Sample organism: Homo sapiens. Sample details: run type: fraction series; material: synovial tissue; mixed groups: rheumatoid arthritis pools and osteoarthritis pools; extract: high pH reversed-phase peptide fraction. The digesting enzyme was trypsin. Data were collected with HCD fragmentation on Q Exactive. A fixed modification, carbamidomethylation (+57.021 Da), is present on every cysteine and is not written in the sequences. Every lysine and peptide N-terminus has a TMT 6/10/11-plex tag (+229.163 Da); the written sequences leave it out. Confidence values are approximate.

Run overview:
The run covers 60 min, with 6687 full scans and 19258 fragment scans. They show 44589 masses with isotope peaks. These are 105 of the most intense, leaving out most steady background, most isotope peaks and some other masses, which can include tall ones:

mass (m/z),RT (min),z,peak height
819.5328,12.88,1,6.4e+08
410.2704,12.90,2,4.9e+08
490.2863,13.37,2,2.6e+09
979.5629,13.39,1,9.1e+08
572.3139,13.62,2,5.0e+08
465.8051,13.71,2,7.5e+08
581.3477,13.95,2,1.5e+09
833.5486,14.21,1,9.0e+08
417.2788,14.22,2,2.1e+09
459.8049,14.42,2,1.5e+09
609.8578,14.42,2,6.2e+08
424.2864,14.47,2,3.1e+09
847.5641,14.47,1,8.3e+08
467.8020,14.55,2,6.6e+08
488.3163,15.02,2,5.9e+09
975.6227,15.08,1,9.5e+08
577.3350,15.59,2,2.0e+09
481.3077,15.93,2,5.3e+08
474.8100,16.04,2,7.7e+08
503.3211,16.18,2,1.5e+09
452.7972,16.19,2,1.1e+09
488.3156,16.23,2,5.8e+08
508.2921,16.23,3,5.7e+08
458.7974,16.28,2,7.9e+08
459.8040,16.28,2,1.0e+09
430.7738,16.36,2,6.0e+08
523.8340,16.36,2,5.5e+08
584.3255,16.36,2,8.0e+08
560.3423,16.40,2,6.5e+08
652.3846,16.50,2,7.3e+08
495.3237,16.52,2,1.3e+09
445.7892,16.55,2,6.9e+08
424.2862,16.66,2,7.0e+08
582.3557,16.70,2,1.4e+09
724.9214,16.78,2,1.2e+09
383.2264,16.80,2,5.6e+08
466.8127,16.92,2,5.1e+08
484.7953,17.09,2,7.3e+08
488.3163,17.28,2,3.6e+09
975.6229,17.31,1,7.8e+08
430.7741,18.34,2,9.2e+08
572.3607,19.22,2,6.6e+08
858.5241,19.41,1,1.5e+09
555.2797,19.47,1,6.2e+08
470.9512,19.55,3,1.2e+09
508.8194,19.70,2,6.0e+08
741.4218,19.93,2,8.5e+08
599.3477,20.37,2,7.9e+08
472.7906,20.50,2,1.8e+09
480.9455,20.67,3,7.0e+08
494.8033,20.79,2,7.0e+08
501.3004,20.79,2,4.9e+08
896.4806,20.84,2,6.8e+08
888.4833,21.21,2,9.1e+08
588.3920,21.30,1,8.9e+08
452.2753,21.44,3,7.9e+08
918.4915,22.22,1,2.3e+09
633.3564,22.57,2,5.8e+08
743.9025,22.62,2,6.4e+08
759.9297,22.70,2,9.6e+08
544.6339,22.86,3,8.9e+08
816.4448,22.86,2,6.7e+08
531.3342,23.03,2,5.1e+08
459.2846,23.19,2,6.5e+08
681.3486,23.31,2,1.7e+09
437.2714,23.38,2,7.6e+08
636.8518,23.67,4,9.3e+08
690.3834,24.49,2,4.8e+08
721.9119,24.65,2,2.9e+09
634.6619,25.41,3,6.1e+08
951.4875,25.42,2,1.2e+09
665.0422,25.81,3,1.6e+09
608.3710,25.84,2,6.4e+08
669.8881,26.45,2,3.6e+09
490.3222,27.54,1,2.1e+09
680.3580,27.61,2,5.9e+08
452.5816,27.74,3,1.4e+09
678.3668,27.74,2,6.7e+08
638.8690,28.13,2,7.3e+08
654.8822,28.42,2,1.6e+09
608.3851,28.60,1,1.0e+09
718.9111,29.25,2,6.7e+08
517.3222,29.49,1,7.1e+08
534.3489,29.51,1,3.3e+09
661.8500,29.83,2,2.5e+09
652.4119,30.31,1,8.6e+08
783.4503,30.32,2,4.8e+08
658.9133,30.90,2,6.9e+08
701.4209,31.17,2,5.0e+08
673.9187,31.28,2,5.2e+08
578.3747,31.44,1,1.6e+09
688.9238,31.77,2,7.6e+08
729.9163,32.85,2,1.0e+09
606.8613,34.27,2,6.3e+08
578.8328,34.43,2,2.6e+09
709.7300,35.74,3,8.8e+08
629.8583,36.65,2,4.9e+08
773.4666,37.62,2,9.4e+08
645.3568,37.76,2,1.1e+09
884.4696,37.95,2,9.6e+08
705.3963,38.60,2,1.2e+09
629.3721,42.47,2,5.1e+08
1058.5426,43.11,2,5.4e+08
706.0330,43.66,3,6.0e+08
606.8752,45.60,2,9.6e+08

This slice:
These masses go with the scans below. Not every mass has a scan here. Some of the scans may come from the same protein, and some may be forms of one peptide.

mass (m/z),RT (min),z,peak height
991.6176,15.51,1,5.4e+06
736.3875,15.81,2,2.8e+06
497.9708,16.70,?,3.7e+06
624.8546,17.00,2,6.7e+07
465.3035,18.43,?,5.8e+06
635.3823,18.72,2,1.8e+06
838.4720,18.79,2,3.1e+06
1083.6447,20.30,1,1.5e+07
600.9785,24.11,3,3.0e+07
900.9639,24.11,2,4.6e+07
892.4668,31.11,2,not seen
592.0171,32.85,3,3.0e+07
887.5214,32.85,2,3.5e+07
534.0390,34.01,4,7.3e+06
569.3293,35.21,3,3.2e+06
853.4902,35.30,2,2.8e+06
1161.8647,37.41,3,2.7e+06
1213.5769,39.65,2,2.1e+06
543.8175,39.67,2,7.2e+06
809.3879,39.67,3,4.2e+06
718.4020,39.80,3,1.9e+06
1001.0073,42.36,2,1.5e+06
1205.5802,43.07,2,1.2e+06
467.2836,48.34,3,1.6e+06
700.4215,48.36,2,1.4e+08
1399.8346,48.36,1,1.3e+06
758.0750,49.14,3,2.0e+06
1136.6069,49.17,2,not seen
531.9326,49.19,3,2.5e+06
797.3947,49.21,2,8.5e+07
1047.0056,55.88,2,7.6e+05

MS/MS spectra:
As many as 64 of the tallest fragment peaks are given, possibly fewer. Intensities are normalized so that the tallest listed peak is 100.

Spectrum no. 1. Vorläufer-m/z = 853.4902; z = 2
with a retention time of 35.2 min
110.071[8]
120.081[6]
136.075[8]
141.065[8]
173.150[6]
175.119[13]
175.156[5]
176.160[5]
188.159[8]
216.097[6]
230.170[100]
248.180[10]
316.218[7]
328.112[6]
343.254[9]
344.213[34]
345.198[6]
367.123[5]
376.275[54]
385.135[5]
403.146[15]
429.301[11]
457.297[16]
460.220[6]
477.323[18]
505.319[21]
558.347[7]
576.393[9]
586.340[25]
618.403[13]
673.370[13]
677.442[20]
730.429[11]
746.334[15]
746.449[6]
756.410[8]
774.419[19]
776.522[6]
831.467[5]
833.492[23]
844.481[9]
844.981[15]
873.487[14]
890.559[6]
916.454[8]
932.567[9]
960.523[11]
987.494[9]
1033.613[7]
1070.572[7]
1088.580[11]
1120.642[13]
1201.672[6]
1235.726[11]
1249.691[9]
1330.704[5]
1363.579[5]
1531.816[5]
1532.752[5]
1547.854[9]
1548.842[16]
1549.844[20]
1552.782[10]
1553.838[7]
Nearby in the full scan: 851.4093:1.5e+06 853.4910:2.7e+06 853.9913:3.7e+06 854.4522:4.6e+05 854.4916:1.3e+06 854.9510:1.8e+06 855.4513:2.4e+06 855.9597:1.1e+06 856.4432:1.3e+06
Hits: {"NLESTVSQIEK": "near certain"}
Protein: Rho-associated protein kinase 1 (ROCK1, Q13464)
Ions assigned: {"cleaved tag": 230.170, "y1": 376.275, "b1": 344.213, "b3": 586.340, "y5": 833.492, "y2": 505.319, "b5": 774.419, "b2": 457.297, "parent-NH3++": 844.981, "b6": 873.487, "b4": 673.370, "y3": 618.403, "y8": 1120.642, "a2": 429.301, "b7": 960.523, "b8": 1088.580, "parent-H2O++": 844.481, "y6": 932.567, "y9": 1249.691, "b5-H2O": 756.410, "a1": 316.218, "b8-H2O": 1070.572, "y7": 1033.613, "a3": 558.347, "b9": 1201.672, "internal SQ": 216.097, "b10": 1330.704}

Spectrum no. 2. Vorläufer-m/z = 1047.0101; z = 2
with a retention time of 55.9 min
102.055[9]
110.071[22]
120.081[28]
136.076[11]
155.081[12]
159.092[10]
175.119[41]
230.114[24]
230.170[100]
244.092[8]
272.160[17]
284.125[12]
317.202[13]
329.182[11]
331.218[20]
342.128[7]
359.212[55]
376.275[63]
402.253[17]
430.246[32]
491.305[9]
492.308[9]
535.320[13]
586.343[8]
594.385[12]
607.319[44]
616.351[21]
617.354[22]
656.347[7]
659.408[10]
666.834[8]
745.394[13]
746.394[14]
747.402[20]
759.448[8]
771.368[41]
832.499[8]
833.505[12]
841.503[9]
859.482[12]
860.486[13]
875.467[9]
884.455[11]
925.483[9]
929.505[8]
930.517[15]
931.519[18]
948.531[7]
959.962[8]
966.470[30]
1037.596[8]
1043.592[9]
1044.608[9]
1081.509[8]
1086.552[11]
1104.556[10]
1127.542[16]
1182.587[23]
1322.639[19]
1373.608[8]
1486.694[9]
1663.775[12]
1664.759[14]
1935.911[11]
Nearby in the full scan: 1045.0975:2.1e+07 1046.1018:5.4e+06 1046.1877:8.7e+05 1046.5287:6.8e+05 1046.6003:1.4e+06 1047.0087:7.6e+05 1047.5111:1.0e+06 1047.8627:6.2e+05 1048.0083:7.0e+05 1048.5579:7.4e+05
Hits: {"EAPEDIQDLMDIFGDR": "near certain"}
Protein: GTPase IMAP family member 4 (GIMAP4, Q9NUV9)
Ions assigned: {"cleaved tag": 230.170, "b1": 359.212, "y5": 607.319, "b5": 771.368, "y1": 175.119, "b2": 430.246, "y8": 966.470, "imm. F": 120.081, "a1": 331.218, "y11": 1322.639, "a2": 402.253, "b8": 1127.542, "y14": 1663.775, "b6": 884.455, "imm. E": 102.055, "b11": 1486.694, "b4": 656.347, "internal PED": 342.128}

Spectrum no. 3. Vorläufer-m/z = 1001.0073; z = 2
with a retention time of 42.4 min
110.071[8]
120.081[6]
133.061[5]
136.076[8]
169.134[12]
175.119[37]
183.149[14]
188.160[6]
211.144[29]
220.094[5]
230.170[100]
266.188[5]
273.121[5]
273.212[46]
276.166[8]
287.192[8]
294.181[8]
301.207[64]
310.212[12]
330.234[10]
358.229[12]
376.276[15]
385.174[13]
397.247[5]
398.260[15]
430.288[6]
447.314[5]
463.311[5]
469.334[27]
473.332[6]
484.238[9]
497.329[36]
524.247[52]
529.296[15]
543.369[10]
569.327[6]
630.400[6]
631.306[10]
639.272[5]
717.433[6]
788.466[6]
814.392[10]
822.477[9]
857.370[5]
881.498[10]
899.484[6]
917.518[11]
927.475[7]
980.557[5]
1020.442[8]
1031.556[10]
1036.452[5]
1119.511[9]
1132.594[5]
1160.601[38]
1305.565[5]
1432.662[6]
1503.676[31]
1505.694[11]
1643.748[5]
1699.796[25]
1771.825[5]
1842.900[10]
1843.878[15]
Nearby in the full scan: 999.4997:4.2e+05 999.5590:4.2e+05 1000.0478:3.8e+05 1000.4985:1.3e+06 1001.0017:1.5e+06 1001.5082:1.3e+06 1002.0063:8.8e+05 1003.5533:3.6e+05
Hits: {"APVPTGEVYFADSFDR with an M+1 precursor": "very likely"}
Protein: Calnexin (CANX, P27824)
Ions assigned: {"cleaved tag": 230.170, "b1": 301.207, "y4": 524.247, "a1": 273.212, "y1": 175.119, "b3": 497.329, "y13": 1503.676, "a3": 469.334, "y15": 1699.796, "b2": 398.260, "internal PTGE": 385.174, "b7": 881.498, "internal PTGEV": 484.238, "y9": 1119.511, "imm. Y": 136.076, "y8": 1020.442, "internal PVP": 294.181, "imm. F": 120.081, "y11": 1305.565, "b8": 980.557, "y5": 639.272, "y2-NH3": 273.121}

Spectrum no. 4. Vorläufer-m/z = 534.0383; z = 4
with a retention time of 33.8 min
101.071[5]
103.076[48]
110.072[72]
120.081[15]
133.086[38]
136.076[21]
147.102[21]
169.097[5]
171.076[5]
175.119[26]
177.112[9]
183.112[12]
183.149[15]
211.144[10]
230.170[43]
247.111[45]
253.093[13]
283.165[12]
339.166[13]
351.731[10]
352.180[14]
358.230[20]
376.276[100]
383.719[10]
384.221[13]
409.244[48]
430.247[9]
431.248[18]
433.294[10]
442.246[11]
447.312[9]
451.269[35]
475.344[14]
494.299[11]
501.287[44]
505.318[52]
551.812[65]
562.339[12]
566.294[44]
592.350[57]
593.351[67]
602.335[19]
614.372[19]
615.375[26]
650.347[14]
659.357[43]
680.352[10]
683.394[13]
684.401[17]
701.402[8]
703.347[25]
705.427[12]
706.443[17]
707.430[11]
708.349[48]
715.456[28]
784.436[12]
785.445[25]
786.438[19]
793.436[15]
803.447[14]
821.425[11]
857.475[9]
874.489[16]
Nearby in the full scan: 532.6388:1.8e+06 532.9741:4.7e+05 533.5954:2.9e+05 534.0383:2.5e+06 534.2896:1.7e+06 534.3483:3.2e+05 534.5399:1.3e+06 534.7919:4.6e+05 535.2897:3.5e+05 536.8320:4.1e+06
Hits: {"KDDLGDTNLHDYLR": "near certain"}
Protein: GTPase IMAP family member 4 (GIMAP4, Q9NUV9)
Ions assigned: {"imm. H": 110.072, "b6++": 551.812, "b3++": 409.244, "y4": 566.294, "cleaved tag": 230.170, "b8++": 659.357, "y3": 451.269, "y1": 175.119, "y5": 703.347, "imm. Y": 136.076, "b7++": 602.335, "y5++": 352.180, "b8-H2O++": 650.347, "b10++": 784.436, "b5++": 494.299, "b2++": 351.731}

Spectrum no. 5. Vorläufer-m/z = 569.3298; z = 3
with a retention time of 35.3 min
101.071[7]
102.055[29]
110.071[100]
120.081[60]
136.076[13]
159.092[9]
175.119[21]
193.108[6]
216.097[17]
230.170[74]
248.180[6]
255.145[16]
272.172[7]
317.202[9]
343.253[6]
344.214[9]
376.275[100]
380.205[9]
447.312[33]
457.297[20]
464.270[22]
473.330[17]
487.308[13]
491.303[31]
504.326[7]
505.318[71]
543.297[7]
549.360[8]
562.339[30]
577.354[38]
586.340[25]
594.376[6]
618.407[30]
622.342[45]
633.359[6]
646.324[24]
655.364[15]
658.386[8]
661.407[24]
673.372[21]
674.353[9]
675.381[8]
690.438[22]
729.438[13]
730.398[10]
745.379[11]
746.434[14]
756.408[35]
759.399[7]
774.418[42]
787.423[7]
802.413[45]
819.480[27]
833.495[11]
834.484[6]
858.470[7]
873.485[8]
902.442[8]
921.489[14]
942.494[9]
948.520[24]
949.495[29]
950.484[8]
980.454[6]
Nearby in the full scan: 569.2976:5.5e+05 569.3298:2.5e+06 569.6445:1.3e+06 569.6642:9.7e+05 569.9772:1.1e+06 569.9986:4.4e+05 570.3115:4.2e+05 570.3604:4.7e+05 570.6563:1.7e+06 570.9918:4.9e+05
The same neutral mass as scan 1, in a different charge state and at about the same time. The peaks in common include that scan's b3, b4, b5, b6, y1, y2, y3 and y5.
Hits: {"NLESTVSQIEK": "near certain"}
Protein: Rho-associated protein kinase 1 (ROCK1, Q13464)
Ions assigned: {"y1": 376.275, "cleaved tag": 230.170, "y2": 505.318, "b5": 774.418, "b5-H2O": 756.408, "y3": 618.407, "imm. E": 102.055, "b3": 586.340, "b4": 673.372, "b2": 457.297, "b4-H2O": 655.364, "y2-H2O": 487.308, "y4-NH3": 729.438, "y5": 833.495, "b1": 344.214, "b6": 873.485, "imm. Q": 101.071}

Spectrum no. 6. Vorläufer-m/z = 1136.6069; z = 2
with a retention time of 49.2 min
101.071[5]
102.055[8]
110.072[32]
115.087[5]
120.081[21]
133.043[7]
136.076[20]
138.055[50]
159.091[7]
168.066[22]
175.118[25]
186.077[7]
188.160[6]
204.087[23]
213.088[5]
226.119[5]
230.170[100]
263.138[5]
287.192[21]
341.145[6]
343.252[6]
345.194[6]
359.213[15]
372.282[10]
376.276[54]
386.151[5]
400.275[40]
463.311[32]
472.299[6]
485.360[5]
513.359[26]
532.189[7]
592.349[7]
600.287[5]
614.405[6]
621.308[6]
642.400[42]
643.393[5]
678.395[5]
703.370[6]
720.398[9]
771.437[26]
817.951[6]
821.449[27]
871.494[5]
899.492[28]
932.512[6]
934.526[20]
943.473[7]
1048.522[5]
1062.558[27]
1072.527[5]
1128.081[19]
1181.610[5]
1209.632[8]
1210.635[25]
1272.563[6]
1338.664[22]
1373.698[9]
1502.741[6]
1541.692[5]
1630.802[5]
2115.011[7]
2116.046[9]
Hits: {"GLLEEQYFELTQESK": "near certain"}
Protein: Rho-associated protein kinase 1 (ROCK1, Q13464)
Ions assigned: {"cleaved tag": 230.170, "y1": 376.276, "b4": 642.400, "b2": 400.275, "y2": 463.311, "b6": 899.492, "y5": 821.449, "b7": 1062.558, "b3": 513.359, "b5": 771.437, "y8": 1210.635, "b9": 1338.664, "imm. F": 120.081, "b1": 287.192, "y6": 934.526, "imm. Y": 136.076, "parent-NH3++": 1128.081, "a2": 372.282, "y4": 720.398, "y9": 1373.698, "imm. E": 102.055, "b8": 1209.632, "y3": 592.349, "a4": 614.405, "y4-NH3": 703.370, "y11": 1630.802, "imm. Q": 101.071, "a3": 485.360}

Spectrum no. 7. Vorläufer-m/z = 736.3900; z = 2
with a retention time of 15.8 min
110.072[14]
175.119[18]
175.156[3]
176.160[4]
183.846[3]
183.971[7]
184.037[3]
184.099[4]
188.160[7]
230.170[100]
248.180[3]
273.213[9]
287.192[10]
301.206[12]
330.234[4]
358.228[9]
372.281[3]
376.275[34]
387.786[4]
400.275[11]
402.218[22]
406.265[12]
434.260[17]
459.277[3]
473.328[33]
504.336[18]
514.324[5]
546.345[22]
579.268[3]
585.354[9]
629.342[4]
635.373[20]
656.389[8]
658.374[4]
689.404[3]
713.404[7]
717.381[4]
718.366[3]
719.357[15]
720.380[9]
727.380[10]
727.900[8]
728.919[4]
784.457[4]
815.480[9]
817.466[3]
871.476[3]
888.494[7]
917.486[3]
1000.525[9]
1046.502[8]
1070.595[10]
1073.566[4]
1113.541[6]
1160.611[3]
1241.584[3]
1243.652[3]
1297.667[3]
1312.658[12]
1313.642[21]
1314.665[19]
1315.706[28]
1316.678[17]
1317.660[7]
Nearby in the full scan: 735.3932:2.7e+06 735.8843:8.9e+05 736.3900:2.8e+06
Hits: {"QTQAMQELHR with an M+1 precursor": "likely"}
Protein: GTPase IMAP family member 4 (GIMAP4, Q9NUV9), if the peptide is right
Ions assigned: {"cleaved tag": 230.170, "y1": 175.119, "imm. H": 110.072, "parent-NH3++": 727.380, "b1": 358.228, "b7": 1046.502, "y9": 1113.541, "a1": 330.234, "b4": 658.374, "b6": 917.486, "b2": 459.277}

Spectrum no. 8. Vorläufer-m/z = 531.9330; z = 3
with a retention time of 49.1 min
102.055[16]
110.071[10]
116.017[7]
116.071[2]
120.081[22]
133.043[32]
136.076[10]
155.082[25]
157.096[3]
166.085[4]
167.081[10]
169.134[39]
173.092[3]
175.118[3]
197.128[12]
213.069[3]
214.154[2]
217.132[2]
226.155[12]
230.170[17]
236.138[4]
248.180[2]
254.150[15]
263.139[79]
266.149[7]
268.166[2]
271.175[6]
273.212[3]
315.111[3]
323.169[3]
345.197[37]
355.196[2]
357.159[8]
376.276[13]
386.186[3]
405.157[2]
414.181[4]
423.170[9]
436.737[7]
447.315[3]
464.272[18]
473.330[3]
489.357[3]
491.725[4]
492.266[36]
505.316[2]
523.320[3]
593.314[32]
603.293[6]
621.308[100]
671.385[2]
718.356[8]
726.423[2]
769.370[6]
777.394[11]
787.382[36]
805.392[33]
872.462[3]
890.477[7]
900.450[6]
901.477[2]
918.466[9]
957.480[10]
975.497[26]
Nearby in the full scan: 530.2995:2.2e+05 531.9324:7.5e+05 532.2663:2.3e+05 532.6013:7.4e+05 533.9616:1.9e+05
Hits: {"DFEPSLGPVCPF": "near certain"}
Protein: Decorin (DCN, P07585)
Ions assigned: {"b3": 621.308, "y2": 263.139, "internal PV-CO": 169.134, "b1": 345.197, "b2": 492.266, "b5-H2O": 787.382, "b5": 805.392, "imm. C(cam)": 133.043, "a3": 593.314, "b7": 975.497, "internal GP": 155.082, "imm. F": 120.081, "a2": 464.272, "cleaved tag": 230.170, "imm. E": 102.055, "internal GPV": 254.150, "internal PV": 197.128, "a5": 777.394, "b7-H2O": 957.480, "y3": 423.170, "internal PVC": 357.159, "b4": 718.356, "b3-H2O": 603.293, "internal GPVC": 414.181, "y1": 166.085, "y3-H2O": 405.157, "internal PSLG": 355.196, "internal LGP": 268.166}

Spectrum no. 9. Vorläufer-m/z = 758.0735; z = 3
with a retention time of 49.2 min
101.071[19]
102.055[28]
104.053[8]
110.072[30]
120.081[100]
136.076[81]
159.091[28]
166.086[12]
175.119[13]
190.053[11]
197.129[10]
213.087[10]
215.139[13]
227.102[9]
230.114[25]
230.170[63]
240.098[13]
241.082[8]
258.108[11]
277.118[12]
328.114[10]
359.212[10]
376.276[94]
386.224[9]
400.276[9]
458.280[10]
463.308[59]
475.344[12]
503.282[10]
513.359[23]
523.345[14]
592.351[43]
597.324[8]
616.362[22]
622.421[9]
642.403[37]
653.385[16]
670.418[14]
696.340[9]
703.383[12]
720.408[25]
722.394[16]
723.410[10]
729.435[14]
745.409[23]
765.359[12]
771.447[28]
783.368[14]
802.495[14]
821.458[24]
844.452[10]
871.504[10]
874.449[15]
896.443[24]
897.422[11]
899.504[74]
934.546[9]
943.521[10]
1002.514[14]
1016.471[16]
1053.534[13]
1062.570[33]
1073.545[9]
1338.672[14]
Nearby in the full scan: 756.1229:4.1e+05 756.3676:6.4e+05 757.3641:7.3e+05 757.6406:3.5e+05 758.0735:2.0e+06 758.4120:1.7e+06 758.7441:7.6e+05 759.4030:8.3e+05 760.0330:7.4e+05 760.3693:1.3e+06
The same neutral mass as scan 6, at another charge and at about the same time. The peaks in common include scan 6's b7, b9, y1, y2, y3, y4, y5 and y6.
Hits: {"GLLEEQYFELTQESK": "near certain"}
Protein: Rho-associated protein kinase 1 (ROCK1, Q13464)
Ions assigned: {"imm. F": 120.081, "y1": 376.276, "imm. Y": 136.076, "b6": 899.504, "cleaved tag": 230.170, "y2": 463.308, "y3": 592.351, "b4": 642.403, "b7": 1062.570, "imm. E": 102.055, "b5": 771.447, "internal TQ": 230.114, "y4": 720.408, "y5": 821.458, "b3": 513.359, "imm. Q": 101.071, "b9": 1338.672, "internal EQ-H2O": 240.098, "internal LT": 215.139, "y4-NH3": 703.383, "internal FE": 277.118, "internal EQ": 258.108, "internal LT-H2O": 197.129, "a6": 871.504, "b2": 400.276, "y6": 934.546}

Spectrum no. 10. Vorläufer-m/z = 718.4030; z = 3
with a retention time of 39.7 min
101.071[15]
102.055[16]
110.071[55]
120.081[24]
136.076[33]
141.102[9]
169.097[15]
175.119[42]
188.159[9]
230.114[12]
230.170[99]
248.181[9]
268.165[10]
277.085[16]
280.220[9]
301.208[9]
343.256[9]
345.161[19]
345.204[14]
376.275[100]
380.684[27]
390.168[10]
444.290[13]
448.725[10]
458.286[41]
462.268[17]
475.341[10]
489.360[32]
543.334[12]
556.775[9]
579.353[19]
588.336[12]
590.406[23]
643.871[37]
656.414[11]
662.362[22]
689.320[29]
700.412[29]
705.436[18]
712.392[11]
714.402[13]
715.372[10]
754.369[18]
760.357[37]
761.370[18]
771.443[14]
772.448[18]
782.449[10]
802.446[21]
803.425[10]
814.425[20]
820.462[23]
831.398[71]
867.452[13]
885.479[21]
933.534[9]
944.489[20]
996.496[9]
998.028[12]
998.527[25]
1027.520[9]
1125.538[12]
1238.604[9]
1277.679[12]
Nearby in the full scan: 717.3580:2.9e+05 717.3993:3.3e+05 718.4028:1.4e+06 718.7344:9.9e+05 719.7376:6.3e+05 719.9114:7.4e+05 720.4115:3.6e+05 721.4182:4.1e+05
Hits: {"KQAELEEIYESSIR": "near certain"}
Protein: Adhesion G protein-coupled receptor E5 (ADGRE5, P48960)
Ions assigned: {"cleaved tag": 230.170, "y1": 175.119, "b4++": 458.286, "b7++": 643.871, "imm. Y": 136.076, "b8++": 700.412, "b6++": 579.353, "y6": 754.369, "y4": 462.268, "imm. E": 102.055, "imm. Q": 101.071, "y7": 867.452, "y9": 1125.538, "parent-H2O+++": 712.392, "y8": 996.496, "y10": 1238.604}
Apparently also in the isolation window: ALELDPNLYR, charge 2, m/z 716.90; its peaks: b3 543.334, b4 656.414, y5 662.362, b5 771.443

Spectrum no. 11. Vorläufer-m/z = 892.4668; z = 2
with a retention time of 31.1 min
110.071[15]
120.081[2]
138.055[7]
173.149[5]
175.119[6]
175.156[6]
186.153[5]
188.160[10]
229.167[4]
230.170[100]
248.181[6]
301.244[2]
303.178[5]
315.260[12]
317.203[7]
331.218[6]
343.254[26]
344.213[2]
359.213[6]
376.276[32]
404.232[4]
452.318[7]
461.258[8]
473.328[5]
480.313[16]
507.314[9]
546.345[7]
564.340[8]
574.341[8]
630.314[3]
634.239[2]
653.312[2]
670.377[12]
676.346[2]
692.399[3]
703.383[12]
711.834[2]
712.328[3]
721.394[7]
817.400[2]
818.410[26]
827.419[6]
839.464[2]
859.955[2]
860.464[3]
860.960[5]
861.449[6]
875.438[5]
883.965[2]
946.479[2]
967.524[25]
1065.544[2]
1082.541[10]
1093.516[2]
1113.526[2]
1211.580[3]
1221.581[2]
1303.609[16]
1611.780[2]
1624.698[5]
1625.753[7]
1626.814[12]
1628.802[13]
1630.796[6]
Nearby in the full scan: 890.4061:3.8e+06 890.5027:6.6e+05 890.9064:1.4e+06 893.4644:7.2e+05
Hits: {"SSGIENGAFQGMK": "very likely"}
Protein: Decorin (DCN, P07585)
Ions assigned: {"cleaved tag": 230.170, "y1": 376.276, "y7": 967.524, "b5": 703.383, "y2": 507.314, "b3": 461.258, "y3": 564.340, "b4": 574.341, "a4": 546.345, "b1": 317.203, "b2": 404.232, "y4": 692.399, "parent-NH3++": 883.965, "imm. F": 120.081, "y5": 839.464}

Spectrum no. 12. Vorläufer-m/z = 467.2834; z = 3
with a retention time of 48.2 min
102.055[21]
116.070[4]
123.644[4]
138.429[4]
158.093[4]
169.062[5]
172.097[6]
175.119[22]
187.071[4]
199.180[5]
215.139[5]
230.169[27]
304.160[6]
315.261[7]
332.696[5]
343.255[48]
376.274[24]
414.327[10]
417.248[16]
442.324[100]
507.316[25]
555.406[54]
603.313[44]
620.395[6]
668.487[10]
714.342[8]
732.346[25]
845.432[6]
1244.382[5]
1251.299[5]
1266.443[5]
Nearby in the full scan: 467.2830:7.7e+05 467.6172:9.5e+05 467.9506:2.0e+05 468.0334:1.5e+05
Hits: {"LVILEGELER": "near certain"}
Protein: Tropomyosin beta chain (TPM2, P07951) (or a close relative)
Ions assigned: {"b2": 442.324, "b3": 555.406, "b1": 343.255, "y5": 603.313, "cleaved tag": 230.169, "y6": 732.346, "y1": 175.119, "imm. E": 102.055, "y3": 417.248, "a2": 414.327, "b4": 668.487, "y6-H2O": 714.342, "a1": 315.261, "y7": 845.432, "y2": 304.160, "internal EG-H2O": 169.062, "y1-NH3": 158.093, "internal EG": 187.071}

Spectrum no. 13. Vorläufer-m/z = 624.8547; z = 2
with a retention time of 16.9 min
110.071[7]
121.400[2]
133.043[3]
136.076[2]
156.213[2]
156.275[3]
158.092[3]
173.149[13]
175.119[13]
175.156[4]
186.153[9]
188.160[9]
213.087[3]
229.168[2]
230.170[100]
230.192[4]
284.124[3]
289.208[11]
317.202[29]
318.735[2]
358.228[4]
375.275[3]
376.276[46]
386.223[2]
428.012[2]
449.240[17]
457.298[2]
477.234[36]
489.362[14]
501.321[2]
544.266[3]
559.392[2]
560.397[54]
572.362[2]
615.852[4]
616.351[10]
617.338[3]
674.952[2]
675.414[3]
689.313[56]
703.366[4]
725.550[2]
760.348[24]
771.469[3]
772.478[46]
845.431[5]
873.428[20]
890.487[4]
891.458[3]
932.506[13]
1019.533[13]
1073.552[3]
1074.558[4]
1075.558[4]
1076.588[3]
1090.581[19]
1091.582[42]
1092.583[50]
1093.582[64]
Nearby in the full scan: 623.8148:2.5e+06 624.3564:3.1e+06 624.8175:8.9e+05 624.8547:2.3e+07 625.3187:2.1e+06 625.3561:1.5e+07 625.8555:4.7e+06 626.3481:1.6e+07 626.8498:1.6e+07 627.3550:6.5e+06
Hits: {"SCPDAIK": "near certain"}
Protein: CD9 antigen (CD9, P21926)
Ions assigned: {"cleaved tag": 230.170, "b4": 689.313, "y3": 560.397, "y1": 376.276, "y5": 772.478, "b2": 477.234, "b1": 317.202, "b5": 760.348, "b6": 873.428, "a2": 449.240, "y2": 489.362, "y6": 932.506, "a1": 289.208, "parent-H2O++": 615.852, "internal PD": 213.087, "imm. C(cam)": 133.043, "internal PDA": 284.124}

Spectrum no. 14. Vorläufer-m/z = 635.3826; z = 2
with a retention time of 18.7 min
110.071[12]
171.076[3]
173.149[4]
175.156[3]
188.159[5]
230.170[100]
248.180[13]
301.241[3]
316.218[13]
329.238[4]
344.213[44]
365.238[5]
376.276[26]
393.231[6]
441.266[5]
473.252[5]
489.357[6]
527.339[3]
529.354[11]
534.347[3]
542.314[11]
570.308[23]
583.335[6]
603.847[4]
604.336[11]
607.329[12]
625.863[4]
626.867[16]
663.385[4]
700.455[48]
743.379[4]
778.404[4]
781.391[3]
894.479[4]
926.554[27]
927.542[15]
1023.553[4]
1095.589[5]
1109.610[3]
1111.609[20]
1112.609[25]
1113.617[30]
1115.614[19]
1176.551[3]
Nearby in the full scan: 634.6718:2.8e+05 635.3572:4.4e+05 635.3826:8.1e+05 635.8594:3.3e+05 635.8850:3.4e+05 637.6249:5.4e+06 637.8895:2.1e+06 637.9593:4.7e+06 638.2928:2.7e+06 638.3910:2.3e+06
Hits: {"NPEPNIK": "very likely"}
Protein: Microtubule-associated protein 1B (MAP1B, P46821)
Ions assigned: {"cleaved tag": 230.170, "y4": 700.455, "b1": 344.213, "y6": 926.554, "y1": 376.276, "b3": 570.308, "parent-NH3++": 626.867, "a1": 316.218, "a3": 542.314, "y2": 489.357, "b2": 441.266, "b6": 894.479}

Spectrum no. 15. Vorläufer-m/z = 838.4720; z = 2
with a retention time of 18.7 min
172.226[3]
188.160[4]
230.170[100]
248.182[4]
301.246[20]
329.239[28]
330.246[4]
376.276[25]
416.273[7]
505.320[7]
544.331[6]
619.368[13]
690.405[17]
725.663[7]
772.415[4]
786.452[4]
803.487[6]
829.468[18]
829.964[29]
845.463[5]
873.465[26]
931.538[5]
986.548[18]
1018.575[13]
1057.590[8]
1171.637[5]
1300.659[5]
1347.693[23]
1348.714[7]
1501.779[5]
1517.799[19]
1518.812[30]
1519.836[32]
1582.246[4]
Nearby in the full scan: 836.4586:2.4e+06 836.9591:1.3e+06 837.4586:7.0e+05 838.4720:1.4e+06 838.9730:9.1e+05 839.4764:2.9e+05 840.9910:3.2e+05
Hits: {"VSQNSQLANEK": "near certain"}
Protein: Rho-associated protein kinase 1 (ROCK1, Q13464)
Ions assigned: {"cleaved tag": 230.170, "parent-NH3++": 829.964, "b1": 329.239, "b6": 873.465, "y1": 376.276, "y10": 1347.693, "a1": 301.246, "parent-H2O++": 829.468, "b7": 986.548, "y4": 690.405, "y3": 619.368, "y7": 1018.575, "b8": 1057.590, "y2": 505.320, "b2": 416.273, "y5": 803.487, "b3": 544.331, "b9": 1171.637, "b10": 1300.659, "y6": 931.538, "y5-NH3": 786.452}

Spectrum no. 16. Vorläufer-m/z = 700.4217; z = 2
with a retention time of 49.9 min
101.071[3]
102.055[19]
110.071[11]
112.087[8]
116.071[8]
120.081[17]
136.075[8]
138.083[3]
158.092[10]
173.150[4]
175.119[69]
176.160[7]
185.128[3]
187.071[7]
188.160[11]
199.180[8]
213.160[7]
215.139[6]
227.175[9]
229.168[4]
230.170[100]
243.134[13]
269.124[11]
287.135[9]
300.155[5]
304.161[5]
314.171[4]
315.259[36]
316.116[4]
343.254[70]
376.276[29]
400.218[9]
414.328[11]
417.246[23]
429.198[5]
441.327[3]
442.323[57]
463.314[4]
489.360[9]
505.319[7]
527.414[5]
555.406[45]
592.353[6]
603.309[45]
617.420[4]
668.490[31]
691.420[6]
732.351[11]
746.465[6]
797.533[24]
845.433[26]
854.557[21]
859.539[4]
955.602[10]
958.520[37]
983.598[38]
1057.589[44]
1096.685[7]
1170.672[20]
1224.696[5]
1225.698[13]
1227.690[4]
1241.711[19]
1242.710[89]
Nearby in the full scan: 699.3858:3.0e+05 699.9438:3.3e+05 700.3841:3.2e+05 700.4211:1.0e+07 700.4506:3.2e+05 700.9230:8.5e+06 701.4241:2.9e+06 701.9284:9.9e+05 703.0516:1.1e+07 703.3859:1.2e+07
The same neutral mass as scan 12, at another charge, but 2 min later. Recurring here: scan 12's b3, b4, y1, y2, y3, y5, y6 and y7.
Hits: {"LVILEGELER": "near certain"}
Protein: Tropomyosin beta chain (TPM2, P07951) (or a close relative)
Ions assigned: {"cleaved tag": 230.170, "b1": 343.254, "y1": 175.119, "b2": 442.323, "y5": 603.309, "b3": 555.406, "y9": 1057.589, "b7": 983.598, "y8": 958.520, "a1": 315.259, "b4": 668.490, "y7": 845.433, "b5": 797.533, "y3": 417.246, "b6": 854.557, "imm. E": 102.055, "internal LE": 243.134, "a2": 414.328, "y6": 732.351, "y1-NH3": 158.092, "a7": 955.602, "internal IL": 227.175, "y2-NH3": 287.135, "y3-NH3": 400.218, "imm. R-NH3": 112.087, "internal IL-CO": 199.180, "internal VI": 213.160, "b8": 1096.685, "internal EG": 187.071, "internal LE-CO": 215.139, "parent-H2O++": 691.420, "internal LEGE": 429.198, "y2": 304.161, "a3": 527.414, "internal LEG": 300.155, "internal EGE": 316.116}

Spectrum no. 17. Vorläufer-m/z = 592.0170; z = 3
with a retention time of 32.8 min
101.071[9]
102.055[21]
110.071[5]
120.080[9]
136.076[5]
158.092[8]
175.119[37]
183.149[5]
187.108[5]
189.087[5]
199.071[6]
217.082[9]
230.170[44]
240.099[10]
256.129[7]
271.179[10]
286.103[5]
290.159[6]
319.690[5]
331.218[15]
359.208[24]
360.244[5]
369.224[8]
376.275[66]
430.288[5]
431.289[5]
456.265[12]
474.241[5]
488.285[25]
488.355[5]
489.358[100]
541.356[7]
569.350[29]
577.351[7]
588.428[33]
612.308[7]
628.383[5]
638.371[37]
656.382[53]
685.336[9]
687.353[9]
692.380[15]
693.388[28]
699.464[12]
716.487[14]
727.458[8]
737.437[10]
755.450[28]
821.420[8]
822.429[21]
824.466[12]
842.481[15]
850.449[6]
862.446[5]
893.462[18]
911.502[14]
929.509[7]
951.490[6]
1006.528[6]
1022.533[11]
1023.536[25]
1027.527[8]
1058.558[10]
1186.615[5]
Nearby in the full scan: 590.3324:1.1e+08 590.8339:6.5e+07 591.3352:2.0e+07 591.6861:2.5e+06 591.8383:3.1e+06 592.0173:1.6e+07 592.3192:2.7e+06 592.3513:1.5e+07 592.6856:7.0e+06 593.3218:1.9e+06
Hits: {"EPISVSSEQVLK": "near certain"}
Protein: Carbonic anhydrase 2 (CA2, P00918)
Ions assigned: {"y2": 489.358, "y1": 376.275, "b4": 656.382, "cleaved tag": 230.170, "b4-H2O": 638.371, "y3": 588.428, "b3": 569.350, "b5": 755.450, "imm. E": 102.055, "b6": 842.481, "a1": 331.218, "b7-H2O": 911.502, "y4": 716.487, "b6-H2O": 824.466, "y4-NH3": 699.464, "b2": 456.265, "b5-H2O": 737.437, "b8": 1058.558, "internal SE": 217.082, "imm. Q": 101.071, "a5": 727.458, "a3": 541.356, "b7": 929.509, "internal SE-H2O": 199.071, "internal SE-CO": 189.087, "b9": 1186.615, "a4": 628.383, "internal SV": 187.108}

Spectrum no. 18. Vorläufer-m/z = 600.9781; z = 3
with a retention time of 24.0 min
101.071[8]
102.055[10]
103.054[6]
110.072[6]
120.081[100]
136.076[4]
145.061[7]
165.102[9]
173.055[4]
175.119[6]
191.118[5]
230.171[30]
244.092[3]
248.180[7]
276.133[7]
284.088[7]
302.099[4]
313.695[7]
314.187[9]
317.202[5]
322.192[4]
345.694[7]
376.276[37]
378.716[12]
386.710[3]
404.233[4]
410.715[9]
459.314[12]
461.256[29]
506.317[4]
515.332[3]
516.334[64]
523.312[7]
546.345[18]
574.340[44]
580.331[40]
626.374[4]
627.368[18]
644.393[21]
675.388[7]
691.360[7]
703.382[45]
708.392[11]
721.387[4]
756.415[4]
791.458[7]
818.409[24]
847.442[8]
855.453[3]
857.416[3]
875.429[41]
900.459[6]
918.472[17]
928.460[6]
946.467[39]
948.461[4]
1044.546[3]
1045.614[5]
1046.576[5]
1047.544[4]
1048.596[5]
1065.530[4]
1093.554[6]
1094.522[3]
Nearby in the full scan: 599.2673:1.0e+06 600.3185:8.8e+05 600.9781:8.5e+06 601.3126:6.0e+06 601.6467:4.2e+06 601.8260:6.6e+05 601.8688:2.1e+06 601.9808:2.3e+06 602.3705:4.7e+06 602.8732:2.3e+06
Against scan 11, the neutral mass is about 16.99 Da heavier. Shared peaks include scan 11's b1, b2, b3, b4, b5 and y1.
Hits: {"SSGIEN[+0.9840]GAFQGM[+15.9949]K": "near certain"}
Protein: Decorin (DCN, P07585)
Ions assigned: {"imm. F": 120.081, "y3-CH4SO": 516.334, "b5": 703.382, "b4": 574.340, "b7": 875.429, "y3": 580.331, "b8": 946.467, "y1": 376.276, "cleaved tag": 230.171, "b3": 461.256, "b6": 818.409, "y4-CH4SO": 644.393, "a4": 546.345, "a8": 918.472, "y2-CH4SO": 459.314, "y4": 708.392, "imm. E": 102.055, "imm. Q": 101.071, "a7": 847.442, "internal FQ": 276.133, "internal EN[+0.9840]G-H2O": 284.088, "y5-CH4SO": 791.458, "internal SG": 145.061, "y4-NH3": 691.360, "y2": 523.312, "a5": 675.388, "b8-H2O": 928.460, "b1": 317.202, "internal N[+0.9840]G": 173.055, "b2": 404.233, "internal EN[+0.9840]G": 302.099, "y5": 855.453, "b7-H2O": 857.416, "internal N[+0.9840]GA": 244.092}

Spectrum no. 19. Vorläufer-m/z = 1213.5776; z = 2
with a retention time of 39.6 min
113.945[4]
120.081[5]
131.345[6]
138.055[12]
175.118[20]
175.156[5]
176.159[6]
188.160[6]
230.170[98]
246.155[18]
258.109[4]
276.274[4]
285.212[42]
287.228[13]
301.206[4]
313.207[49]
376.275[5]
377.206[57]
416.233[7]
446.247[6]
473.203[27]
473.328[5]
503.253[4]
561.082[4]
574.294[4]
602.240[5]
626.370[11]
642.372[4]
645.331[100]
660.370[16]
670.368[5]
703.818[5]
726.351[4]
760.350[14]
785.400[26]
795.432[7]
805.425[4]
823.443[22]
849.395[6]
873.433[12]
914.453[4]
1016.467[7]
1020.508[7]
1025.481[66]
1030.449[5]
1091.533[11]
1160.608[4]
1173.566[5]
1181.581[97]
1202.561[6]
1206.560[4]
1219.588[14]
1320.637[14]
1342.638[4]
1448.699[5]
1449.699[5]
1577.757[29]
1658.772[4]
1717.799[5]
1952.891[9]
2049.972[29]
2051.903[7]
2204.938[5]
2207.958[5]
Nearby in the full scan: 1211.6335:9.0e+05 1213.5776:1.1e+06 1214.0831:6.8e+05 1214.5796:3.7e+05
Hits: {"M[+15.9949]PPYDEQTQAFIDAAQEAR": "near certain"}
Protein: Glucosidase 2 subunit beta (PRKCSH, P14314)
Ions assigned: {"y6": 645.331, "cleaved tag": 230.170, "parent-CH4SO++": 1181.581, "y18++": 1025.481, "b1": 377.206, "y14": 1577.757, "y18": 2049.972, "internal PPYD": 473.203, "b5-CH4SO": 785.400, "y1": 175.118, "y2": 246.155, "y11": 1219.588, "y12": 1320.637, "y7": 760.350, "y8": 873.433, "y10": 1091.533, "y17": 1952.891, "y18-H2O++": 1016.467, "y9": 1020.508, "b5": 849.395, "y11-NH3": 1202.561, "internal PPYDE": 602.240, "y13 iso1": 1449.699, "imm. F": 120.081, "y13": 1448.699, "y4": 503.253, "b10-CH4SO": 1342.638, "internal EQ": 258.109, "y5": 574.294}

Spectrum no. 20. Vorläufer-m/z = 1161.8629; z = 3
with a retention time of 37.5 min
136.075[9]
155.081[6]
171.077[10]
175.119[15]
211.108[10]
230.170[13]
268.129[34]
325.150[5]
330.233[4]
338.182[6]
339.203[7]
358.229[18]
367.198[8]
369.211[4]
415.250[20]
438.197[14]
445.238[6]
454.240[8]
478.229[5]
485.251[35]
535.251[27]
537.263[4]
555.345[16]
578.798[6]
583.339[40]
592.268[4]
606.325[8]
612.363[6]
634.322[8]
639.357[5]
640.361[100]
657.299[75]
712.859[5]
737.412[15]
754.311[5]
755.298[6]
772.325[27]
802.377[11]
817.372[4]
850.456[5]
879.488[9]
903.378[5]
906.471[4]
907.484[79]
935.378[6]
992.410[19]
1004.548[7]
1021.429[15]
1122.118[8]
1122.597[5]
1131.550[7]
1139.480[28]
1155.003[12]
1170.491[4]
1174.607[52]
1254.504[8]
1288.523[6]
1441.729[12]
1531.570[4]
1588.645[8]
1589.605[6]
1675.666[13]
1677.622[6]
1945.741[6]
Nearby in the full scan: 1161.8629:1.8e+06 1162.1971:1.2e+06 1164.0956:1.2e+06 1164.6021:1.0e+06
Hits: unknown

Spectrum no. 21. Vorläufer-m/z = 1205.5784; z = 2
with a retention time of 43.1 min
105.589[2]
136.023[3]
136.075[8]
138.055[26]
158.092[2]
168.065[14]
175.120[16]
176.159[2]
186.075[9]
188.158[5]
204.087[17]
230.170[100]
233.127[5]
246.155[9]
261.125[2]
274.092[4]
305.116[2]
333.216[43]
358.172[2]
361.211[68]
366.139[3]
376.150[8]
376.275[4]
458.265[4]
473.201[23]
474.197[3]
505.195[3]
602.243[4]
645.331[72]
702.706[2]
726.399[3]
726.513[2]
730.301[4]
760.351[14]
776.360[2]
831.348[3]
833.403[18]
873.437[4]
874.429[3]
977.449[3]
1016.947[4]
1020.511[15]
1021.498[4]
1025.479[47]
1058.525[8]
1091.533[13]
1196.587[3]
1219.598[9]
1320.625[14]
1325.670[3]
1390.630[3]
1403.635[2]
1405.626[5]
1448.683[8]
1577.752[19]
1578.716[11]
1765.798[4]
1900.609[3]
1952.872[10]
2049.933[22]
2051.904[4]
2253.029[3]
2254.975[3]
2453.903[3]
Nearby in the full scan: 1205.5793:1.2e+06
Against scan 19, this peptide measures about 16.00 Da lighter. The peaks in common include that scan's y8, y9, y10, y11, y14, y17, y18 and y18++. Moved by the same mass: that scan's b1 to 361.211, b5 to 833.403.
Hits: {"MPPYDEQTQAFIDAAQEAR": "near certain"}
Protein: Glucosidase 2 subunit beta (PRKCSH, P14314)
Ions assigned: {"cleaved tag": 230.170, "y6": 645.331, "b1": 361.211, "y18++": 1025.479, "a1": 333.216, "internal PPYD": 473.201, "y18": 2049.933, "y14": 1577.752, "b5": 833.403, "y1": 175.120, "y9": 1020.511, "y7": 760.351, "y10": 1091.533, "y17": 1952.872, "y11": 1219.598, "y2": 246.155, "imm. Y": 136.075, "internal PYD": 376.150, "internal PPYDE": 602.243, "y8": 873.437, "y18-NH3++": 1016.947, "b2": 458.265, "internal PPYDEQ": 730.301, "b13": 1765.798, "b10": 1390.630, "parent-H2O++": 1196.587, "y3-NH3": 358.172, "y1-NH3": 158.092}

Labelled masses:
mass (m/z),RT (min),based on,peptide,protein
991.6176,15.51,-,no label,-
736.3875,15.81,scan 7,QTQAMQELHR with an M+1 precursor (uncertain),"GIMAP4, if the peptide is right"
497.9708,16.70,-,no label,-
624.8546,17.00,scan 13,SCPDAIK,CD9
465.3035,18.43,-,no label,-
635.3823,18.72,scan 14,NPEPNIK,MAP1B
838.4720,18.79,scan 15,VSQNSQLANEK,ROCK1
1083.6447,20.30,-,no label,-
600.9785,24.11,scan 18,SSGIEN[+0.9840]GAFQGM[+15.9949]K,DCN
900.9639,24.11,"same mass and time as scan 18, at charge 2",SSGIEN[+0.9840]GAFQGM[+15.9949]K,DCN
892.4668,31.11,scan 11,SSGIENGAFQGMK,DCN
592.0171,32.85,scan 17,EPISVSSEQVLK,CA2
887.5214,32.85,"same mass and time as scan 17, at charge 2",EPISVSSEQVLK,CA2
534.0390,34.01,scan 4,KDDLGDTNLHDYLR,GIMAP4
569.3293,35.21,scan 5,NLESTVSQIEK,ROCK1
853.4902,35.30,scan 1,NLESTVSQIEK,ROCK1
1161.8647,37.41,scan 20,no label,-
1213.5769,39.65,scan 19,M[+15.9949]PPYDEQTQAFIDAAQEAR,PRKCSH
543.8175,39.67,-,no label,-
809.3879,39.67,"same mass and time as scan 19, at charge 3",M[+15.9949]PPYDEQTQAFIDAAQEAR,PRKCSH
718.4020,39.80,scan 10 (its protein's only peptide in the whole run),KQAELEEIYESSIR,ADGRE5 (rests on one peptide)
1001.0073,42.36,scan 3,APVPTGEVYFADSFDR with an M+1 precursor,CANX
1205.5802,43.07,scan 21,MPPYDEQTQAFIDAAQEAR,PRKCSH
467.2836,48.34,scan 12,LVILEGELER,TPM2 (or a close relative)
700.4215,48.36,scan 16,LVILEGELER,TPM2 (or a close relative)
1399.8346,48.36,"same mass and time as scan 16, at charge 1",LVILEGELER,TPM2 (or a close relative)
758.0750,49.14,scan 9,GLLEEQYFELTQESK,ROCK1
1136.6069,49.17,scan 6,GLLEEQYFELTQESK,ROCK1
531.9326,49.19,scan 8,DFEPSLGPVCPF,DCN
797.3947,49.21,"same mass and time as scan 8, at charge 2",DFEPSLGPVCPF,DCN
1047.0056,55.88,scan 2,EAPEDIQDLMDIFGDR,GIMAP4

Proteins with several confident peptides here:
- Scans 1, 5, 6, 9 and 15: 3 peptides of Rho-associated protein kinase 1 (ROCK1, Q13464). These scans cover residues 476-486, 529-539 and 907-921 of its 1354 residues.
- Scans 2 and 4: 2 peptides of GTPase IMAP family member 4 (GIMAP4, Q9NUV9). These scans cover residues 156-185 of its 329 residues. Scan 7 may belong here too.
- Scans 8, 11 and 18: 2 peptides of Decorin (DCN, P07585). These scans cover residues 45-56 and 188-200 of its 359 residues.